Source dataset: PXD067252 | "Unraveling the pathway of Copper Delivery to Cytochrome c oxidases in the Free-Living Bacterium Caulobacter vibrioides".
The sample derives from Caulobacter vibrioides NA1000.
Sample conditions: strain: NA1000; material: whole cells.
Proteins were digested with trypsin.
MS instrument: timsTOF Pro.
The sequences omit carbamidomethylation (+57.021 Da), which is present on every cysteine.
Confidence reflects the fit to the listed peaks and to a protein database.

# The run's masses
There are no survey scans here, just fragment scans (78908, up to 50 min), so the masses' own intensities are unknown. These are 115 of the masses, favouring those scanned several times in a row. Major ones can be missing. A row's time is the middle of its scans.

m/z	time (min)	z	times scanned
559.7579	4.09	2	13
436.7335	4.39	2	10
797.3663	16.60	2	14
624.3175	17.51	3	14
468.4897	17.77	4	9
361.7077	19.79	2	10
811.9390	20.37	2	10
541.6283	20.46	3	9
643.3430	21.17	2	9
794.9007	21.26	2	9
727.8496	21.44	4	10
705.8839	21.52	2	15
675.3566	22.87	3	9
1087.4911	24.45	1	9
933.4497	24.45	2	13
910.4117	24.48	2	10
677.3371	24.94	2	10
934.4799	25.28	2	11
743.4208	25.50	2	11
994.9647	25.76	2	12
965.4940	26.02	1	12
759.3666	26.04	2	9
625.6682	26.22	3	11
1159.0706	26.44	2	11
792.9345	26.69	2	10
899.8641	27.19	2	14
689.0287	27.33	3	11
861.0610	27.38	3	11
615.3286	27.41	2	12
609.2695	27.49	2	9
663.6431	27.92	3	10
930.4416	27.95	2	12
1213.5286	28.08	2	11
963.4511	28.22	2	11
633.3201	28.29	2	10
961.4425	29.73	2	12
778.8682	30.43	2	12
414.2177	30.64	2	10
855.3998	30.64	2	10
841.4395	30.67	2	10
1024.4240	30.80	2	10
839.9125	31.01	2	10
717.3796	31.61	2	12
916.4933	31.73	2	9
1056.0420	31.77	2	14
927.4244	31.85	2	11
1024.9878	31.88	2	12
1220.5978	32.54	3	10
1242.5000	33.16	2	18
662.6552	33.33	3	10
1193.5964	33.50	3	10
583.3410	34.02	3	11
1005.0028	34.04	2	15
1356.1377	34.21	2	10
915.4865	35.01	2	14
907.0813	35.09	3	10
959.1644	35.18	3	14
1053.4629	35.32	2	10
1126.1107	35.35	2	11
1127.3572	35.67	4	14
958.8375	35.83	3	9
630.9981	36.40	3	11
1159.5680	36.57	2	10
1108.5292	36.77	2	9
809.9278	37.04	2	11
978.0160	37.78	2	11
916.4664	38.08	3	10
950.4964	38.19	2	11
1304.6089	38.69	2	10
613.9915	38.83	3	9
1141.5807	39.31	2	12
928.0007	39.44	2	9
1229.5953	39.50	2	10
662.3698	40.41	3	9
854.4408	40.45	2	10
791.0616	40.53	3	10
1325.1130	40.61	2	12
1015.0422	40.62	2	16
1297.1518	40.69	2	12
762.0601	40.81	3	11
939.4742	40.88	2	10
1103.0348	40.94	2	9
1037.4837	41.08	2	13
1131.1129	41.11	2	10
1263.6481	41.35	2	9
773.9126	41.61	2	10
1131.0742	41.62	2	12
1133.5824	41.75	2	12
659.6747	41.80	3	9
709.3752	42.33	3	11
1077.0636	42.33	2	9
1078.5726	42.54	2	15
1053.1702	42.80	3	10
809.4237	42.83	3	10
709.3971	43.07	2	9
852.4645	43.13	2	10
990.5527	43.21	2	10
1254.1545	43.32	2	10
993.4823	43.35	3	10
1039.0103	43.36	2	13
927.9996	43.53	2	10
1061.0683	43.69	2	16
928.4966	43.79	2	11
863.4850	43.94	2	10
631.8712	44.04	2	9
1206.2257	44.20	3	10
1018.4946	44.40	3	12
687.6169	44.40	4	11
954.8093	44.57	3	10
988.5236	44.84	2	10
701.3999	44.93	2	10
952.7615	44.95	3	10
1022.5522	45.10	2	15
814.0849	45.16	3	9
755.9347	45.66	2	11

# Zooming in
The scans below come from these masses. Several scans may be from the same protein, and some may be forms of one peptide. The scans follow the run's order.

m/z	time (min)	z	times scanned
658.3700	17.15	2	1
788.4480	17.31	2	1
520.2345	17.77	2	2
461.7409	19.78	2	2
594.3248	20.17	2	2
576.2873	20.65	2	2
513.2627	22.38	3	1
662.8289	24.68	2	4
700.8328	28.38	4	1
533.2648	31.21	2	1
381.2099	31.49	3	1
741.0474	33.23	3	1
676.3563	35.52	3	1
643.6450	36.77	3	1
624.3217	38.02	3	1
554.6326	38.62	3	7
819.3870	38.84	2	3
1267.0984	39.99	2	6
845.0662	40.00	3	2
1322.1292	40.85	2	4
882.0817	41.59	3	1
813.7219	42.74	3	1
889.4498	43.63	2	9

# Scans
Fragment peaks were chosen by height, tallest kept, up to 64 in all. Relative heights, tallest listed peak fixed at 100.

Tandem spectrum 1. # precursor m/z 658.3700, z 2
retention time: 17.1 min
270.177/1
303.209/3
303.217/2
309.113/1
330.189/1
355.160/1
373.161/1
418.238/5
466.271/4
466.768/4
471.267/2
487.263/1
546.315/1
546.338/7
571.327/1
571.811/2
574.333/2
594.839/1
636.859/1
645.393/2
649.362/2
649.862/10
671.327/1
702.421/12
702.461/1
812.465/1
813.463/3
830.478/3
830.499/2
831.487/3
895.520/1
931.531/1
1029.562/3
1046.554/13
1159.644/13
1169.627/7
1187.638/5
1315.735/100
Ions assigned: b(3) (270.177), y(2) (303.217), y(3) (418.238), y(8)++ (466.271), y(4) (546.338), y(10)-H2O++ (571.327), y(10)-NH3++ (571.811), y(5) (645.393), precursor-H2O++ (649.362), precursor-NH3++ (649.862), b(7) (671.327), y(6) (702.421), y(7)-H2O (812.465), y(7)-NH3 (813.463), y(7) (830.478), y(8) (931.531), y(9) (1046.554), y(10) (1159.644), b(11) (1169.627), precursor (1315.735)
Best candidate: GVLDTQGVKDRK
Conf.: near certain
Close rivals: none close
From: Small ribosomal subunit protein uS12 (rpsL, B8H416)

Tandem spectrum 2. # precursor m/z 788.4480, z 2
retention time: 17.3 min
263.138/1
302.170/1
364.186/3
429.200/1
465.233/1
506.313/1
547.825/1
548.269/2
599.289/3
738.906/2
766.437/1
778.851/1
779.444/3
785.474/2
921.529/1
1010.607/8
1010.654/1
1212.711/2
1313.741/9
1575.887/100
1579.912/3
Ions assigned: b(2) (263.138), b(3) (364.186), b(4) (465.233), y(10)-NH3++ (547.825), b(5)-H2O (548.269), y(13)++ (738.906), precursor-H2O++ (779.444), y(7) (785.474), y(9) (1010.607), y(11) (1212.711), y(12) (1313.741), precursor (1575.887)
Best candidate: VYTTTPKKPNSALR
Conf.: very likely
Close rivals: none close
From: Small ribosomal subunit protein uS12 (rpsL, B8H416)

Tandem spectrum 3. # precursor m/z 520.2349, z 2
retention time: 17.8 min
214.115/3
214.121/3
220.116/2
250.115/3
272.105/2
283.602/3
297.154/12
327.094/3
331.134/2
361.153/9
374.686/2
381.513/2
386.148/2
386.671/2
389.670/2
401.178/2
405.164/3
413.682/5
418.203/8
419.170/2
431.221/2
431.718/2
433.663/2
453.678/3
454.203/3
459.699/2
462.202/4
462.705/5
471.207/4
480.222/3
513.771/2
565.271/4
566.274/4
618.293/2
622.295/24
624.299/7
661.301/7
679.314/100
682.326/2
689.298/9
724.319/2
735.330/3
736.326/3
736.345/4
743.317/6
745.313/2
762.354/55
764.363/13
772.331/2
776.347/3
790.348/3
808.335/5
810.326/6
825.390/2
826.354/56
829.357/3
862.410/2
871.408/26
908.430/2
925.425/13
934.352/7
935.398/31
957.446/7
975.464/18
Ions assigned: b(2) (214.121), b(3)-CH4SO (297.154), b(3) (361.153), y(3)-NH3 (401.178), y(7)-NH3++ (405.164), y(7)++ (413.682), y(3) (418.203), y(8)-H2O++ (454.203), y(4) (565.271), y(5) (622.295), y(6)-H2O (661.301), y(6) (679.314), y(7)-CH4SO (762.354), y(7)-H2O (808.335), y(7) (826.354), y(8) (925.425)
Best candidate: NVM(ox)GGFNER
Conf.: near certain
Close rivals: none close
From: TonB-dependent receptor (CCNA_02048, A0A0H3C9P0)

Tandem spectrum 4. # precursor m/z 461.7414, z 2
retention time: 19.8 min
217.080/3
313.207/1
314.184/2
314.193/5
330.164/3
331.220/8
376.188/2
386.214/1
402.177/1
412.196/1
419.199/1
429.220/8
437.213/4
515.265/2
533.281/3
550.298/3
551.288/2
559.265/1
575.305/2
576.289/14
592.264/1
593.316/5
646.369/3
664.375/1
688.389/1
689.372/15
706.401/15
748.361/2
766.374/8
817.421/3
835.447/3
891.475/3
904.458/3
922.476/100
Ions assigned: b(2) (217.080), y(2)-H2O (313.207), y(2)-NH3 (314.193), b(3) (330.164), y(2) (331.220), internal-LFD (376.188), y(3)-NH3 (429.220), y(4)-H2O (575.305), y(4)-NH3 (576.289), b(5) (592.264), y(4) (593.316), y(5)-H2O (688.389), y(5)-NH3 (689.372), y(5) (706.401), b(6) (748.361), y(6)-H2O (817.421), y(6) (835.447), precursor (922.476)
Best candidate: SELFDRR
Conf.: near certain
Close rivals: none close
From: TonB-dependent receptor (CCNA_02048, A0A0H3C9P0)

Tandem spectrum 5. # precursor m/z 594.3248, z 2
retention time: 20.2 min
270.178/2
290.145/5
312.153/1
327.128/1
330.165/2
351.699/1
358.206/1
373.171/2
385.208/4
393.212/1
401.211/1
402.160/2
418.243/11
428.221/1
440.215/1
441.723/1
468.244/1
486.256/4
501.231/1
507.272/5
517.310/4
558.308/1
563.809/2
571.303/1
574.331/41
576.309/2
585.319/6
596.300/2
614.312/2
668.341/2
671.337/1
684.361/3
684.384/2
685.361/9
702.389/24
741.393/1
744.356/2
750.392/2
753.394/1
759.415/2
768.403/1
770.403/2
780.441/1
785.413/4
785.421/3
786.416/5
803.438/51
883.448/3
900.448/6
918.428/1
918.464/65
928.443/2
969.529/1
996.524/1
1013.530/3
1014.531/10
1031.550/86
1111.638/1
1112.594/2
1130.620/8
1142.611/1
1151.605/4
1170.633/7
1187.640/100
Against scan 1, this peptide measures about 128.09 Da lighter. Recurring here: that scan's b(3) and b(7). Shifted by that mass: that scan's y(3) to 290.145 (y(2) here), y(4) to 418.243 (y(3) here), y(5) to 517.310 (y(4) here), y(6) to 574.331 (y(5) here), y(7) to 702.389 (y(6) here).
Ions assigned: b(3) (270.178), y(2) (290.145), internal-LDT-H2O (312.153), internal-LDT (330.165), y(6)++ (351.699), b(4) (385.208), y(3)-NH3 (401.211), internal-DTQG (402.160), y(3) (418.243), b(5)-H2O (468.244), b(5) (486.256), b(10)++ (507.272), y(4) (517.310), y(5) (574.331), precursor-H2O++ (585.319), b(6)-H2O (596.300), b(6) (614.312), b(7) (671.337), y(6)-H2O (684.384), y(6)-NH3 (685.361), y(6) (702.389), b(8) (770.403), y(7)-H2O (785.421), y(7)-NH3 (786.416), y(7) (803.438), y(8)-H2O (900.448), y(8) (918.464), b(10) (1013.530), y(9)-NH3 (1014.531), y(9) (1031.550), y(10) (1130.620), precursor (1187.640)
Best candidate: GVLDTQGVKDR
Conf.: near certain
Close rivals: none close
From: Small ribosomal subunit protein uS12 (rpsL, B8H416)

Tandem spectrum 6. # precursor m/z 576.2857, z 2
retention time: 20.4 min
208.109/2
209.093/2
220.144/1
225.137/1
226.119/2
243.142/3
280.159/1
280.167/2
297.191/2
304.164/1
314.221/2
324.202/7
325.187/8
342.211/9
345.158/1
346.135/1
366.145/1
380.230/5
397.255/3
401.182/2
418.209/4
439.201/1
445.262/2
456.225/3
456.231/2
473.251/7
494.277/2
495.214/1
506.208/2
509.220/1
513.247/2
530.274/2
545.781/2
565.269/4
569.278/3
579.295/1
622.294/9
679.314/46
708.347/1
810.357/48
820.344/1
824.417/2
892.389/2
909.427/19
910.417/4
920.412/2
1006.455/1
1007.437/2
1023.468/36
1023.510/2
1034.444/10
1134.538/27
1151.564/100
Relative to scan 3, the neutral mass is about 112.10 Da heavier. Recurring here: that scan's y(3), y(4), y(5) and y(6). Moved by the same mass: that scan's b(3) to 473.251 (b(4) here).
Ions assigned: b(2)-H2O (225.137), b(2)-NH3 (226.119), b(2) (243.142), y(2) (304.164), a(3) (314.221), b(3)-H2O (324.202), b(3)-NH3 (325.187), b(3) (342.211), internal-NVM (345.158), y(3)-NH3 (401.182), y(3) (418.209), a(4) (445.262), b(4)-NH3 (456.225), b(4) (473.251), b(5)-NH3 (513.247), b(5) (530.274), y(4) (565.269), b(6)-H2O (569.278), y(5) (622.294), y(6) (679.314), y(7) (810.357), y(8)-NH3 (892.389), y(8) (909.427), y(9)-NH3 (1006.455), y(9) (1023.468), precursor (1151.564)
Best candidate: KNVMGGFNER
Conf.: near certain
Close rivals: none close
From: TonB-dependent receptor (CCNA_02048, A0A0H3C9P0)

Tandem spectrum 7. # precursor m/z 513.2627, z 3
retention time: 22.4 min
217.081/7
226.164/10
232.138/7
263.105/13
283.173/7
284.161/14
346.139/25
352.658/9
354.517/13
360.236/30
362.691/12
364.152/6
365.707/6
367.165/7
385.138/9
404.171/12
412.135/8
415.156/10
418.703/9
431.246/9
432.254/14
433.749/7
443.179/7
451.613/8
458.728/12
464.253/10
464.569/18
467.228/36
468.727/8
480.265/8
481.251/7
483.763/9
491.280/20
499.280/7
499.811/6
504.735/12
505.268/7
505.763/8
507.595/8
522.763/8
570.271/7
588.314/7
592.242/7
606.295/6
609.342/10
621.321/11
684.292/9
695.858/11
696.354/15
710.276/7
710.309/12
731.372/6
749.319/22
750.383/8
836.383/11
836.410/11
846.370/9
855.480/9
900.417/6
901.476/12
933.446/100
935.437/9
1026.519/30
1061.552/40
Ions assigned: internal-DT (217.081), y(2) (232.138), b(2) (263.105), b(3)-H2O (346.139), y(3) (360.236), b(3) (364.152), y(7)++ (418.703), internal-PSEE (443.179), y(8)++ (467.228), y(4) (491.280), precursor-NH3+++ (507.595), y(9)-NH3++ (522.763), b(5)-NH3 (588.314), y(12)++ (695.858), y(12)++ 13C (696.354), y(7) (836.383), y(8) (933.446), y(9) (1061.552)
Best candidate: FDTIKPSEEMKGR
Conf.: near certain
Close rivals: none close
From: TonB-dependent receptor (CCNA_02048, A0A0H3C9P0)

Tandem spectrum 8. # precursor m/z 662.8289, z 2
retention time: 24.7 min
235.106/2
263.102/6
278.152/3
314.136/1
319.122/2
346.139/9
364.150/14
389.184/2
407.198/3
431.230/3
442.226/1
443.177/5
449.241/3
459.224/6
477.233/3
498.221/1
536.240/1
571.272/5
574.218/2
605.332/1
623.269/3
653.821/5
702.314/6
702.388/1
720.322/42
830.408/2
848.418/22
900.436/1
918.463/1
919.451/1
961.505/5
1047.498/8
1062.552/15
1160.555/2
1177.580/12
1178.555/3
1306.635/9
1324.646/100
Against scan 7, this peptide measures about 213.12 Da lighter. The peaks in common include scan 7's b(2) and b(3). Shifted by that mass: scan 7's y(4) to 278.152 (y(2) here), y(7) to 623.269 (y(5) here), y(8) to 720.322 (y(6) here), y(9) to 848.418 (y(7) here).
Ions assigned: a(2) (235.106), b(2) (263.102), y(2) (278.152), internal-PSE (314.136), b(3)-H2O (346.139), b(3) (364.150), y(3)-H2O (389.184), y(3) (407.198), internal-PSEE (443.177), a(4) (449.241), b(4)-H2O (459.224), b(4) (477.233), y(4) (536.240), internal-PSEEM (574.218), b(5) (605.332), y(5) (623.269), precursor-H2O++ (653.821), y(6)-H2O (702.314), b(6) (702.388), y(6) (720.322), y(7)-H2O (830.408), y(7) (848.418), b(8)-H2O (900.436), b(8) (918.463), y(8) (961.505), b(9) (1047.498), y(9) (1062.552), y(10)-NH3 (1160.555), y(10) (1177.580), b(10) (1178.555), precursor (1324.646)
Best candidate: FDTIKPSEEMK
Conf.: near certain
Close rivals: none close
From: TonB-dependent receptor (CCNA_02048, A0A0H3C9P0)

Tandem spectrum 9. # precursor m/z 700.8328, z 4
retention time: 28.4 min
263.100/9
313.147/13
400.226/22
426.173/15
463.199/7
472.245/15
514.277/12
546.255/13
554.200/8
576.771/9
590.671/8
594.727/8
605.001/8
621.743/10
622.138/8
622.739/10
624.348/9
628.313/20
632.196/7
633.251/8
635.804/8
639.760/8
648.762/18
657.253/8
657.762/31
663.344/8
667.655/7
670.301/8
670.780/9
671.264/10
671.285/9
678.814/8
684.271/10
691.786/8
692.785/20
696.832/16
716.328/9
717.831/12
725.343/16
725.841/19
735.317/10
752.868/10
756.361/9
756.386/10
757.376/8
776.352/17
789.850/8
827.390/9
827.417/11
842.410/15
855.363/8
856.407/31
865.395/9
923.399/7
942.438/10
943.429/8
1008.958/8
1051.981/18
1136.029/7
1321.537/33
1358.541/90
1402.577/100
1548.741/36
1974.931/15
Ions assigned: y(3) (400.226), y(4) (514.277), y(5) (628.313), b(13)-H2O++ (716.328), y(13)-H2O++ (717.831), b(13)++ (725.343), b(13)++ 13C (725.841), y(7) (756.386), y(8) (827.417), b(15)++ (856.407), y(9) (942.438), b(14) (1548.741)
Best candidate: GSNKLNANYDRDTVYFDAGANNPQR
Conf.: very likely
Close rivals: none close
From: TonB-dependent receptor (CCNA_02048, A0A0H3C9P0)

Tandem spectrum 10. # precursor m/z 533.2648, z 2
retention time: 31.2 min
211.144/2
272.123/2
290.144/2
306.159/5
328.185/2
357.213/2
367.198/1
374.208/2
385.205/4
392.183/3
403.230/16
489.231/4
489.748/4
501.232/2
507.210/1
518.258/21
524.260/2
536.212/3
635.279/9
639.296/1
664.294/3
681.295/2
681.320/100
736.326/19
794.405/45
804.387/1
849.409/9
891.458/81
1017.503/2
Ions assigned: internal-PL (211.144), b(3) (272.123), y(2) (290.144), a(4) (357.213), b(4)-H2O (367.198), internal-PLY (374.208), b(4) (385.205), internal-LYD (392.183), y(3) (403.230), internal-PLYD (489.231), y(8)++ (489.748), y(4)-NH3 (501.232), internal-YDLD (507.210), y(4) (518.258), precursor-H2O++ (524.260), y(5)-NH3 (664.294), y(5) (681.320), y(6) (794.405), y(7) (891.458)
Best candidate: SSPLYDLDR
Conf.: near certain
Close rivals: none close
From: TonB-dependent receptor (CCNA_02048, A0A0H3C9P0)
Probably mixed in: DVITVDDMR/2 at m/z 532.26, with y(2) (306.159), b(3) (328.185), y(4) (536.212), y(5) (635.279), y(6) (736.326), y(7) (849.409)

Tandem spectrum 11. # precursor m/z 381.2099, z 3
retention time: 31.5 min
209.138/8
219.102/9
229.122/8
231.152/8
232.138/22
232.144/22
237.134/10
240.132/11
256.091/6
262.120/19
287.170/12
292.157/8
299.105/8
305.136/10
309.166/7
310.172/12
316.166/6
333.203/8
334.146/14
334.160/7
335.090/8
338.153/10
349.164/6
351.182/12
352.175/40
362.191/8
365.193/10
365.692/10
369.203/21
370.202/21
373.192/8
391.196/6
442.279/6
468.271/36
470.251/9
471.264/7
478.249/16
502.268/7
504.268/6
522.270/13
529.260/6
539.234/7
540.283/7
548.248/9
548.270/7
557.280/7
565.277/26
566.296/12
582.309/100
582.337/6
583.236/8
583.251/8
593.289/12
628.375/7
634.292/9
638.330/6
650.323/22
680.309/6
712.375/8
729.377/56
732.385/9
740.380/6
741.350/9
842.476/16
Ions assigned: b(2) (229.122), y(2) (232.138), y(3)-NH3 (352.175), y(6)++ (365.193), y(3) (369.203), y(4) (468.271), y(5)-NH3 (565.277), y(5) (582.309), y(6) (729.377), y(7) (842.476)
Best candidate: LDALFNVHGR
Conf.: near certain
Close rivals: none close
From: TonB-dependent receptor (CCNA_02048, A0A0H3C9P0)

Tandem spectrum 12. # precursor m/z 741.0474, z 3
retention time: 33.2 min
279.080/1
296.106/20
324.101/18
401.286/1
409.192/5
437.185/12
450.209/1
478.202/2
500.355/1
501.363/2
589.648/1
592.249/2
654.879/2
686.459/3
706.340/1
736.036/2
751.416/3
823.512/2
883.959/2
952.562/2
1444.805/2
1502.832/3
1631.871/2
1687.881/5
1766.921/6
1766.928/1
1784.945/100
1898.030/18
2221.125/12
Ions assigned: a(2) (296.106), b(2) (324.101), y(3) (401.286), a(3) (409.192), b(3) (437.185), internal-PGEGH (478.202), y(4) (500.355), internal-PGEGHN (592.249), y(6) (686.459), y(13)++ (751.416), y(7) (823.512), y(16)-H2O++ (883.959), y(8) (952.562), y(12) (1444.805), y(15) (1687.881), y(16)-H2O (1766.928), y(16) (1784.945), y(17) (1898.030), precursor (2221.125)
Best candidate: CYIPGEGHNLQEHSVVLIR
Conf.: near certain
Close rivals: none close
From: Small ribosomal subunit protein uS12 (rpsL, B8H416)

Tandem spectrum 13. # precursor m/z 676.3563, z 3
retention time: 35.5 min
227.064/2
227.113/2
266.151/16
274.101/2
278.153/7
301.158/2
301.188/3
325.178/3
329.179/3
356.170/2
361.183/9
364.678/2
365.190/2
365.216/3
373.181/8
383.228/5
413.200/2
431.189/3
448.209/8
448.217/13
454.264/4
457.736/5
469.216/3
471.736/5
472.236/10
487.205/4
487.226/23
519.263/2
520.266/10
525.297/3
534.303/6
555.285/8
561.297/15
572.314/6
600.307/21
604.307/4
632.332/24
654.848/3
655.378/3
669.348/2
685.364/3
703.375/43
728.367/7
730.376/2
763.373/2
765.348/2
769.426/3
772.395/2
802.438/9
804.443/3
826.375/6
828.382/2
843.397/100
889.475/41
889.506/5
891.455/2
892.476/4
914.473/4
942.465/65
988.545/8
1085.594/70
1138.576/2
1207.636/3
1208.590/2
Ions assigned: b(2)-NH3 (227.113), internal-SGE (274.101), internal-SVAA (329.179), b(6)-NH3++ (356.170), y(3) (361.183), b(3) (373.181), internal-VPVS (383.228), b(7)-H2O++ (413.200), y(4)-NH3 (431.189), y(4) (448.217), internal-PVSVA (454.264), b(4)-H2O (469.216), b(8)++ (471.736), b(4) (487.226), b(9)++ (520.266), y(11)-H2O++ (534.303), y(5) (561.297), a(5) (572.314), b(5) (600.307), b(11)-H2O++ (604.307), y(6) (632.332), y(7)-H2O (685.364), y(7) (703.375), b(6) (728.367), y(8) (802.438), b(7)-NH3 (826.375), b(7) (843.397), y(9) (889.475), y(17)++ (892.476), a(8) (914.473), b(8) (942.465), y(10) (988.545), y(11) (1085.594), b(10) (1138.576), b(11)-NH3 (1208.590)
Best candidate: RSENLQDVPVSVAAISGER
Conf.: near certain
Close rivals: none close
From: TonB-dependent receptor (CCNA_02048, A0A0H3C9P0)

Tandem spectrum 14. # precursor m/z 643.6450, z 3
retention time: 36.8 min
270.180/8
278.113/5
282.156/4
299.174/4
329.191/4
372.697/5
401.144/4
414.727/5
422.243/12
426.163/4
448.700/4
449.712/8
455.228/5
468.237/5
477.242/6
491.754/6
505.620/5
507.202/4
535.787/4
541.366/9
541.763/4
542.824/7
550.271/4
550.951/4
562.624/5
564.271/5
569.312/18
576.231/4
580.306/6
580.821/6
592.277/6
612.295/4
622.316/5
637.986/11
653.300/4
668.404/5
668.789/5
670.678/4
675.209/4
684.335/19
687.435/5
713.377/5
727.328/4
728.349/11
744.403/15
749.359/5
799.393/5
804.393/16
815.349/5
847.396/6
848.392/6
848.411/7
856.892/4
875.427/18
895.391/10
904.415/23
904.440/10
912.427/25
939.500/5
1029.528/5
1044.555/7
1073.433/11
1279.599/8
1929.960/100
Ions assigned: internal-GYG (278.113), y(4) (422.243), internal-YDF (426.163), b(11)++ (541.763), y(5) (569.312), y(6) (684.335), b(7) (727.328), y(7) (847.396), b(9)-NH3 (895.391), y(8) (904.415), b(9) (912.427)
Best candidate: YKGYGASANIGYDFGFAK
Conf.: very likely
Close rivals: none close
From: TonB-dependent receptor (CCNA_02048, A0A0H3C9P0)

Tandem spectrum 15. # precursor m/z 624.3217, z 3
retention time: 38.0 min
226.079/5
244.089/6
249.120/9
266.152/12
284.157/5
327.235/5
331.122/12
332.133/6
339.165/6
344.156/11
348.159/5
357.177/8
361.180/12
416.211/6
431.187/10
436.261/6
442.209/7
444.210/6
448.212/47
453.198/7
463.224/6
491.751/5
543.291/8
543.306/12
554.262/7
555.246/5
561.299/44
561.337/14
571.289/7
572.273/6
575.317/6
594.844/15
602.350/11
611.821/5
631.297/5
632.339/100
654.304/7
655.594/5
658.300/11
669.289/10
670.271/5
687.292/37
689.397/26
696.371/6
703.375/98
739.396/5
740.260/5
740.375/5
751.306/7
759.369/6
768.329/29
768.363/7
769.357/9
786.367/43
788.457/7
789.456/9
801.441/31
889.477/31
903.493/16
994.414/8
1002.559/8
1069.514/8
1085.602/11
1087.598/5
Compared with scan 13, the neutral mass is about 156.10 Da lighter. Recurring here: that scan's y(3), y(4), y(5), y(6), y(7), y(9) and y(11). Moved by the same mass: that scan's b(4) to 331.122 (b(3) here), b(5) to 444.210 (b(4) here), b(6) to 572.273 (b(5) here), b(7) to 687.292 (b(6) here), b(8) to 786.367 (b(7) here).
Ions assigned: b(3) (331.122), internal-ENL-H2O (339.165), y(3)-NH3 (344.156), internal-ENL (357.177), y(3) (361.180), y(4)-NH3 (431.187), b(4) (444.210), y(4) (448.212), y(5)-H2O (543.291), y(11)++ (543.306), b(5)-H2O (554.262), b(5)-NH3 (555.246), y(5) (561.299), b(5) (572.273), y(6) (632.339), b(6)-H2O (669.289), b(6)-NH3 (670.271), b(6) (687.292), y(7) (703.375), b(7)-H2O (768.363), b(7) (786.367), y(9) (889.477), b(10) (1069.514), y(11) (1085.602)
Best candidate: SENLQDVPVSVAAISGER
Conf.: near certain
Close rivals: none close
From: TonB-dependent receptor (CCNA_02048, A0A0H3C9P0)

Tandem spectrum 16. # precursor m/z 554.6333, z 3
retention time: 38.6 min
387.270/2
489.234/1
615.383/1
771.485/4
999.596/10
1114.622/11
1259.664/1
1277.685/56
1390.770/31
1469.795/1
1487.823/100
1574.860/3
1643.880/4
Against scan 10, this peptide measures about 596.36 Da heavier. Moved by the same mass: scan 10's y(3) to 999.596 (y(8) here), y(4) to 1114.622 (y(9) here), y(5) to 1277.685 (y(10) here), y(6) to 1390.770 (y(11) here), y(7) to 1487.823 (y(12) here).
Ions assigned: y(3) (387.270), internal-PLYD (489.234), y(5) (615.383), y(6) (771.485), y(8) (999.596), y(9) (1114.622), y(10)-H2O (1259.664), y(10) (1277.685), y(11) (1390.770), y(12) (1487.823), y(13) (1574.860)
Best candidate: SSPLYDLDRVEVLR
Conf.: near certain
Close rivals: none close
From: TonB-dependent receptor (CCNA_02048, A0A0H3C9P0)

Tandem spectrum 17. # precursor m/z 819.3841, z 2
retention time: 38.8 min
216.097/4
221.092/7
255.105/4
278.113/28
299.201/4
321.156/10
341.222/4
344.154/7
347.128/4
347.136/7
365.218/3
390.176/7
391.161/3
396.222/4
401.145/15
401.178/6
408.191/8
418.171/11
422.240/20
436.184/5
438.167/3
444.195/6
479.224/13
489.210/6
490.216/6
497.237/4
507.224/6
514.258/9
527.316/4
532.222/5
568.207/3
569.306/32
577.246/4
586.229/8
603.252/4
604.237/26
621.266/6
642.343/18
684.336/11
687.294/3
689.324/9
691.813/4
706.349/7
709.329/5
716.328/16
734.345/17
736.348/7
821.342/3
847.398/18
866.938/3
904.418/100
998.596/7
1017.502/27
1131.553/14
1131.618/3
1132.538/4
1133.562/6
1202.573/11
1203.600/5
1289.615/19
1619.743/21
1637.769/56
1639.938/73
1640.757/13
Compared with scan 14, this peptide measures about 291.16 Da lighter. Shared peaks include scan 14's y(4), y(5), y(6), y(7) and y(8). Moved by the same mass: scan 14's b(9) to 621.266 (b(7) here).
Ions assigned: internal-GAS (216.097), b(2) (221.092), b(3) (278.113), internal-ASAN (344.154), y(3) (365.218), b(5)-H2O (418.171), y(4) (422.240), b(5) (436.184), y(8)-NH3++ (444.195), a(6) (479.224), b(6)-H2O (489.210), b(6) (507.224), y(5) (569.306), b(7)-H2O (603.252), b(7)-NH3 (604.237), b(7) (621.266), y(6) (684.336), a(8) (706.349), b(8)-H2O (716.328), b(8) (734.345), y(7) (847.398), y(8) (904.418), y(9) (1017.502), y(10) (1131.553), y(11) (1202.573), y(12) (1289.615)
Best candidate: GYGASANIGYDFGFAK
Conf.: near certain
Close rivals: none close
From: TonB-dependent receptor (CCNA_02048, A0A0H3C9P0)

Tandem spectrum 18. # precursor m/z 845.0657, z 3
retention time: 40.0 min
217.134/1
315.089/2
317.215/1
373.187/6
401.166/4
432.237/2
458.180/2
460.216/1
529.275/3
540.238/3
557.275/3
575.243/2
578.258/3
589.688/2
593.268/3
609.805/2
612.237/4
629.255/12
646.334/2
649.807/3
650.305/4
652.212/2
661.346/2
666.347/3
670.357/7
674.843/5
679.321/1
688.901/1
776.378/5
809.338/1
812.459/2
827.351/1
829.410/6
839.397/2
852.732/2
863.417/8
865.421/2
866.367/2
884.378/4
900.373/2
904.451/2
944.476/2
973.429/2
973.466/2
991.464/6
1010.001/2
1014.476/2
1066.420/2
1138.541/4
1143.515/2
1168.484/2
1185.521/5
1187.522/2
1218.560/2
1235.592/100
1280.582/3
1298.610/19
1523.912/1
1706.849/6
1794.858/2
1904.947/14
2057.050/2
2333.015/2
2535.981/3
Ions assigned: y(3) (317.215), internal-PFQ (373.187), b(4) (401.166), y(4) (432.237), b(5) (458.180), internal-PTGPGF (557.275), b(7)-NH3 (612.237), b(7) (629.255), y(6) (661.346), y(12)++ (674.843), y(7) (776.378), b(9)-H2O (809.338), b(9) (827.351), precursor-NH3+++ (839.397), y(8) (863.417), b(10)-H2O (866.367), b(10) (884.378), y(17)++ (904.451), y(18)-NH3++ (944.476), y(9)-H2O (973.466), y(9) (991.464), y(19)++ (1010.001), y(10) (1138.541), b(13)-NH3 (1168.484), b(13) (1185.521), y(11)-NH3 (1218.560), y(11) (1235.592), b(14)-H2O (1280.582), b(14) (1298.610), y(16) (1706.849), y(18) (1904.947)
Best candidate: GDIDGGNPTGPGFIPFQSDTQDGIK
Conf.: near certain
Close rivals: none close
From: TonB-dependent receptor (CCNA_02048, A0A0H3C9P0)

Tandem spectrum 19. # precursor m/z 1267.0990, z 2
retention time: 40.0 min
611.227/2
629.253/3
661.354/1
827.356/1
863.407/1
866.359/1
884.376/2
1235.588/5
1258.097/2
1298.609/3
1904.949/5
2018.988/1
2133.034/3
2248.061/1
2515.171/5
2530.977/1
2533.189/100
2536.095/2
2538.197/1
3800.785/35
The same neutral mass as scan 18, at another charge and at about the same time. The peaks in common include that scan's b(7), b(9), b(10), b(14), y(6), y(8), y(11) and y(18).
Ions assigned: b(7) (629.253), y(6) (661.354), b(9) (827.356), y(8) (863.407), b(10)-H2O (866.359), b(10) (884.376), y(11) (1235.588), precursor-H2O++ (1258.097), b(14) (1298.609), y(18) (1904.949), y(19) (2018.988), y(21) (2133.034), y(22) (2248.061), precursor (2533.189)
Best candidate: GDIDGGNPTGPGFIPFQSDTQDGIK
Conf.: very likely
Close rivals: none close
From: TonB-dependent receptor (CCNA_02048, A0A0H3C9P0)

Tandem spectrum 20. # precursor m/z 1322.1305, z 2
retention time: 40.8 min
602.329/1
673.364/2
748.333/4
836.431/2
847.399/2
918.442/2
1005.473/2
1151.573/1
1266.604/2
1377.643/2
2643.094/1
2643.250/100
Ions assigned: b(6) (602.329), b(7) (673.364), y(8) (748.333), b(8) (836.431), y(9) (847.399), y(10) (918.442), y(11) (1005.473), b(11) (1151.573), b(12) (1266.604), y(14) (1377.643), precursor (2643.250)
Best candidate: LNGAVFAYSIDDPQFSAVGGGSNSNR
Conf.: very likely
Close rivals: none close
From: TonB-dependent receptor (CCNA_02048, A0A0H3C9P0)

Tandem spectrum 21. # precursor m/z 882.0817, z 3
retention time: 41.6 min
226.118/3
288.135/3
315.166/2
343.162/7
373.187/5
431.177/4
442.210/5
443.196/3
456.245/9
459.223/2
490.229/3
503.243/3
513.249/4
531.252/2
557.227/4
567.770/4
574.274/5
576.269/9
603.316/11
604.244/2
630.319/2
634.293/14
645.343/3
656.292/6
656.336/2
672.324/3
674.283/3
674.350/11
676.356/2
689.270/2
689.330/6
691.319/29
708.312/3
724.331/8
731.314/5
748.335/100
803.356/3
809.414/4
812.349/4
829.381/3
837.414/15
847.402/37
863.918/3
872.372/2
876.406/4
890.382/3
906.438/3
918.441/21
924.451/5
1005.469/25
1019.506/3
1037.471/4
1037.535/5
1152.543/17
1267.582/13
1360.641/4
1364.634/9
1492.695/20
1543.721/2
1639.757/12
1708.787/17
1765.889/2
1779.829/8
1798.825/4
Compared with scan 20, this peptide measures about 0.98 Da heavier. Shared peaks include scan 20's y(8), y(9), y(10) and y(11). Shifted by that mass: scan 20's b(6) to 603.316, b(7) to 674.350, b(8) to 837.414, b(11) to 1152.543, b(12) to 1267.582.
Ions assigned: internal-PQ (226.118), internal-SAVG (315.166), internal-N(deam)GAV (343.162), internal-PQF (373.187), internal-SIDD (431.177), b(5) (456.245), y(4) (490.229), y(11)++ (503.243), internal-PQFSA (531.252), y(12)-H2O++ (567.770), b(6) (603.316), y(6) (634.293), b(7)-H2O (656.336), y(7)-NH3 (674.283), b(7) (674.350), y(14)++ (689.330), y(7) (691.319), y(8)-NH3 (731.314), y(8) (748.335), a(8) (809.414), y(9)-H2O (829.381), b(8) (837.414), y(9) (847.402), precursor-NH3+++ (876.406), b(9)-H2O (906.438), y(10) (918.441), b(9) (924.451), y(11) (1005.469), b(10)-H2O (1019.506), b(10) (1037.535), b(11) (1152.543), b(12) (1267.582), y(14)-NH3 (1360.641), b(13) (1364.634), b(14) (1492.695), b(15) (1639.757), b(16)-H2O (1708.787), b(17)-H2O (1779.829)
Best candidate: LN(deam)GAVFAYSIDDPQFSAVGGGSNSNR
Conf.: very likely
Close rivals: none close
From: TonB-dependent receptor (CCNA_02048, A0A0H3C9P0)

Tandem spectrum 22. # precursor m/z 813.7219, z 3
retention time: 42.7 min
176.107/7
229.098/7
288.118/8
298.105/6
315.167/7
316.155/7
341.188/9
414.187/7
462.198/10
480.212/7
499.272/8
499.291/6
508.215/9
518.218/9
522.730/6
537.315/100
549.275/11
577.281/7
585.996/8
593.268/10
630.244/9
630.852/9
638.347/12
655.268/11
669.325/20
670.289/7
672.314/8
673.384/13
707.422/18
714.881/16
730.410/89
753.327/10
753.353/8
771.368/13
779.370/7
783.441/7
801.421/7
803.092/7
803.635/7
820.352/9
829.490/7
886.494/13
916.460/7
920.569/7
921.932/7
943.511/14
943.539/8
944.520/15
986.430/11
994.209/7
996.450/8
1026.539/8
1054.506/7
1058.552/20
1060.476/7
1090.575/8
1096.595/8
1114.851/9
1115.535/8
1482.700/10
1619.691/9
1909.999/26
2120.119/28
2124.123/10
Ions assigned: y(3)-H2O (315.167), y(3)-NH3 (316.155), b(5)-H2O (462.198), b(5) (480.212), y(7) (673.384), y(8) (730.410), b(8)-H2O (753.327), y(9) (829.490), y(10) (886.494), y(11) (943.511), y(11) 13C (944.520), b(10) (986.430), y(12) (1058.552)
Best candidate: ASASYGSFNTFTFDGGVGGALVEGK
Conf.: very likely
Close rivals: none close
From: TonB-dependent receptor (CCNA_02048, A0A0H3C9P0)

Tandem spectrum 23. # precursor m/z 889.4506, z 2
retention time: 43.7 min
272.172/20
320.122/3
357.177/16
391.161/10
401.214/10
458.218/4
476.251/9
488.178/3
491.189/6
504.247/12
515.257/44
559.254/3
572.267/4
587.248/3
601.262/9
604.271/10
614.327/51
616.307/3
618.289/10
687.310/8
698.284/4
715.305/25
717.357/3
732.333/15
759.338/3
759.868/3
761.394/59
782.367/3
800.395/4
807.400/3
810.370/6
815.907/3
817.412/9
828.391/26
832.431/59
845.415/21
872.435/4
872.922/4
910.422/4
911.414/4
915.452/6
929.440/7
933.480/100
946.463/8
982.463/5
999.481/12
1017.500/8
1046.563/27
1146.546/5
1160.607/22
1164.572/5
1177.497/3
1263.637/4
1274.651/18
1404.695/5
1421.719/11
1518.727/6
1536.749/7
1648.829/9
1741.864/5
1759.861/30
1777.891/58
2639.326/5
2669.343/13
Ions assigned: y(2) (272.172), b(4) (357.177), y(3) (401.214), a(5) (476.251), internal-DFNN (491.189), b(5) (504.247), y(4) (515.257), b(6)-NH3 (601.262), y(5) (614.327), b(6) (618.289), b(7)-NH3 (715.305), b(7) (732.333), y(13)-H2O++ (759.868), y(6) (761.394), b(8)-NH3 (828.391), y(7) (832.431), b(8) (845.415), b(9)-NH3 (929.440), y(8) (933.480), b(9) (946.463), b(10)-H2O (999.481), b(10) (1017.500), y(9) (1046.563), y(10) (1160.607), b(11) (1164.572), b(12) (1263.637), y(11) (1274.651), y(12)-NH3 (1404.695), y(12) (1421.719), y(13)-H2O (1518.727), y(13) (1536.749), precursor (1777.891)
Best candidate: GAIDFNNLTAFVNEPR
Conf.: near certain
Close rivals: none close
From: TonB-dependent receptor (CCNA_02048, A0A0H3C9P0)

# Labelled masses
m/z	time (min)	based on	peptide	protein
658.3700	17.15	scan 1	GVLDTQGVKDRK	rpsL
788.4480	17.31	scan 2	VYTTTPKKPNSALR	rpsL
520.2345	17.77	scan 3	NVM(ox)GGFNER	TonB-dependent receptor (A0A0H3C9P0)
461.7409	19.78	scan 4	SELFDRR	TonB-dependent receptor (A0A0H3C9P0)
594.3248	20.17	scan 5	GVLDTQGVKDR	rpsL
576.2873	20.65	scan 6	KNVMGGFNER	TonB-dependent receptor (A0A0H3C9P0)
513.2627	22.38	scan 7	FDTIKPSEEMKGR	TonB-dependent receptor (A0A0H3C9P0)
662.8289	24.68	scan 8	FDTIKPSEEMK	TonB-dependent receptor (A0A0H3C9P0)
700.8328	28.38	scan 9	GSNKLNANYDRDTVYFDAGANNPQR	TonB-dependent receptor (A0A0H3C9P0)
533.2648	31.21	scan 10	SSPLYDLDR	TonB-dependent receptor (A0A0H3C9P0)
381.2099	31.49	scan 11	LDALFNVHGR	TonB-dependent receptor (A0A0H3C9P0)
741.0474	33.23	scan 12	CYIPGEGHNLQEHSVVLIR	rpsL
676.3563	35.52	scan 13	RSENLQDVPVSVAAISGER	TonB-dependent receptor (A0A0H3C9P0)
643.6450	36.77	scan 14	YKGYGASANIGYDFGFAK	TonB-dependent receptor (A0A0H3C9P0)
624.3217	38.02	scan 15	SENLQDVPVSVAAISGER	TonB-dependent receptor (A0A0H3C9P0)
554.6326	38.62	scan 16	SSPLYDLDRVEVLR	TonB-dependent receptor (A0A0H3C9P0)
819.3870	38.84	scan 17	GYGASANIGYDFGFAK	TonB-dependent receptor (A0A0H3C9P0)
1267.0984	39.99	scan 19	GDIDGGNPTGPGFIPFQSDTQDGIK	TonB-dependent receptor (A0A0H3C9P0)
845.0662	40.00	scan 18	GDIDGGNPTGPGFIPFQSDTQDGIK	TonB-dependent receptor (A0A0H3C9P0)
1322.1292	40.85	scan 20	LNGAVFAYSIDDPQFSAVGGGSNSNR	TonB-dependent receptor (A0A0H3C9P0)
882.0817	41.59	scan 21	LN(deam)GAVFAYSIDDPQFSAVGGGSNSNR	TonB-dependent receptor (A0A0H3C9P0)
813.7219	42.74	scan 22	ASASYGSFNTFTFDGGVGGALVEGK	TonB-dependent receptor (A0A0H3C9P0)
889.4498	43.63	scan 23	GAIDFNNLTAFVNEPR	TonB-dependent receptor (A0A0H3C9P0)

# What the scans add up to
- Scans 1, 2, 5 and 12: 4 peptides of Small ribosomal subunit protein uS12 (rpsL, B8H416). These scans cover residues 37-50, 65-83 and 100-111 of its 123 residues.
- Scans 3, 4, 6, 7, 8, 9, 10, 11, 13, 14, 15, 16, 17, 18, 19, 20, 21, 22 and 23: 17 peptides of TonB-dependent receptor (CCNA_02048, A0A0H3C9P0). These scans cover residues 48-66, 134-147, 165-202, 226-235, 249-258, 275-317, 333-357, 515-521, 524-549 and 701-716 of its 726 residues.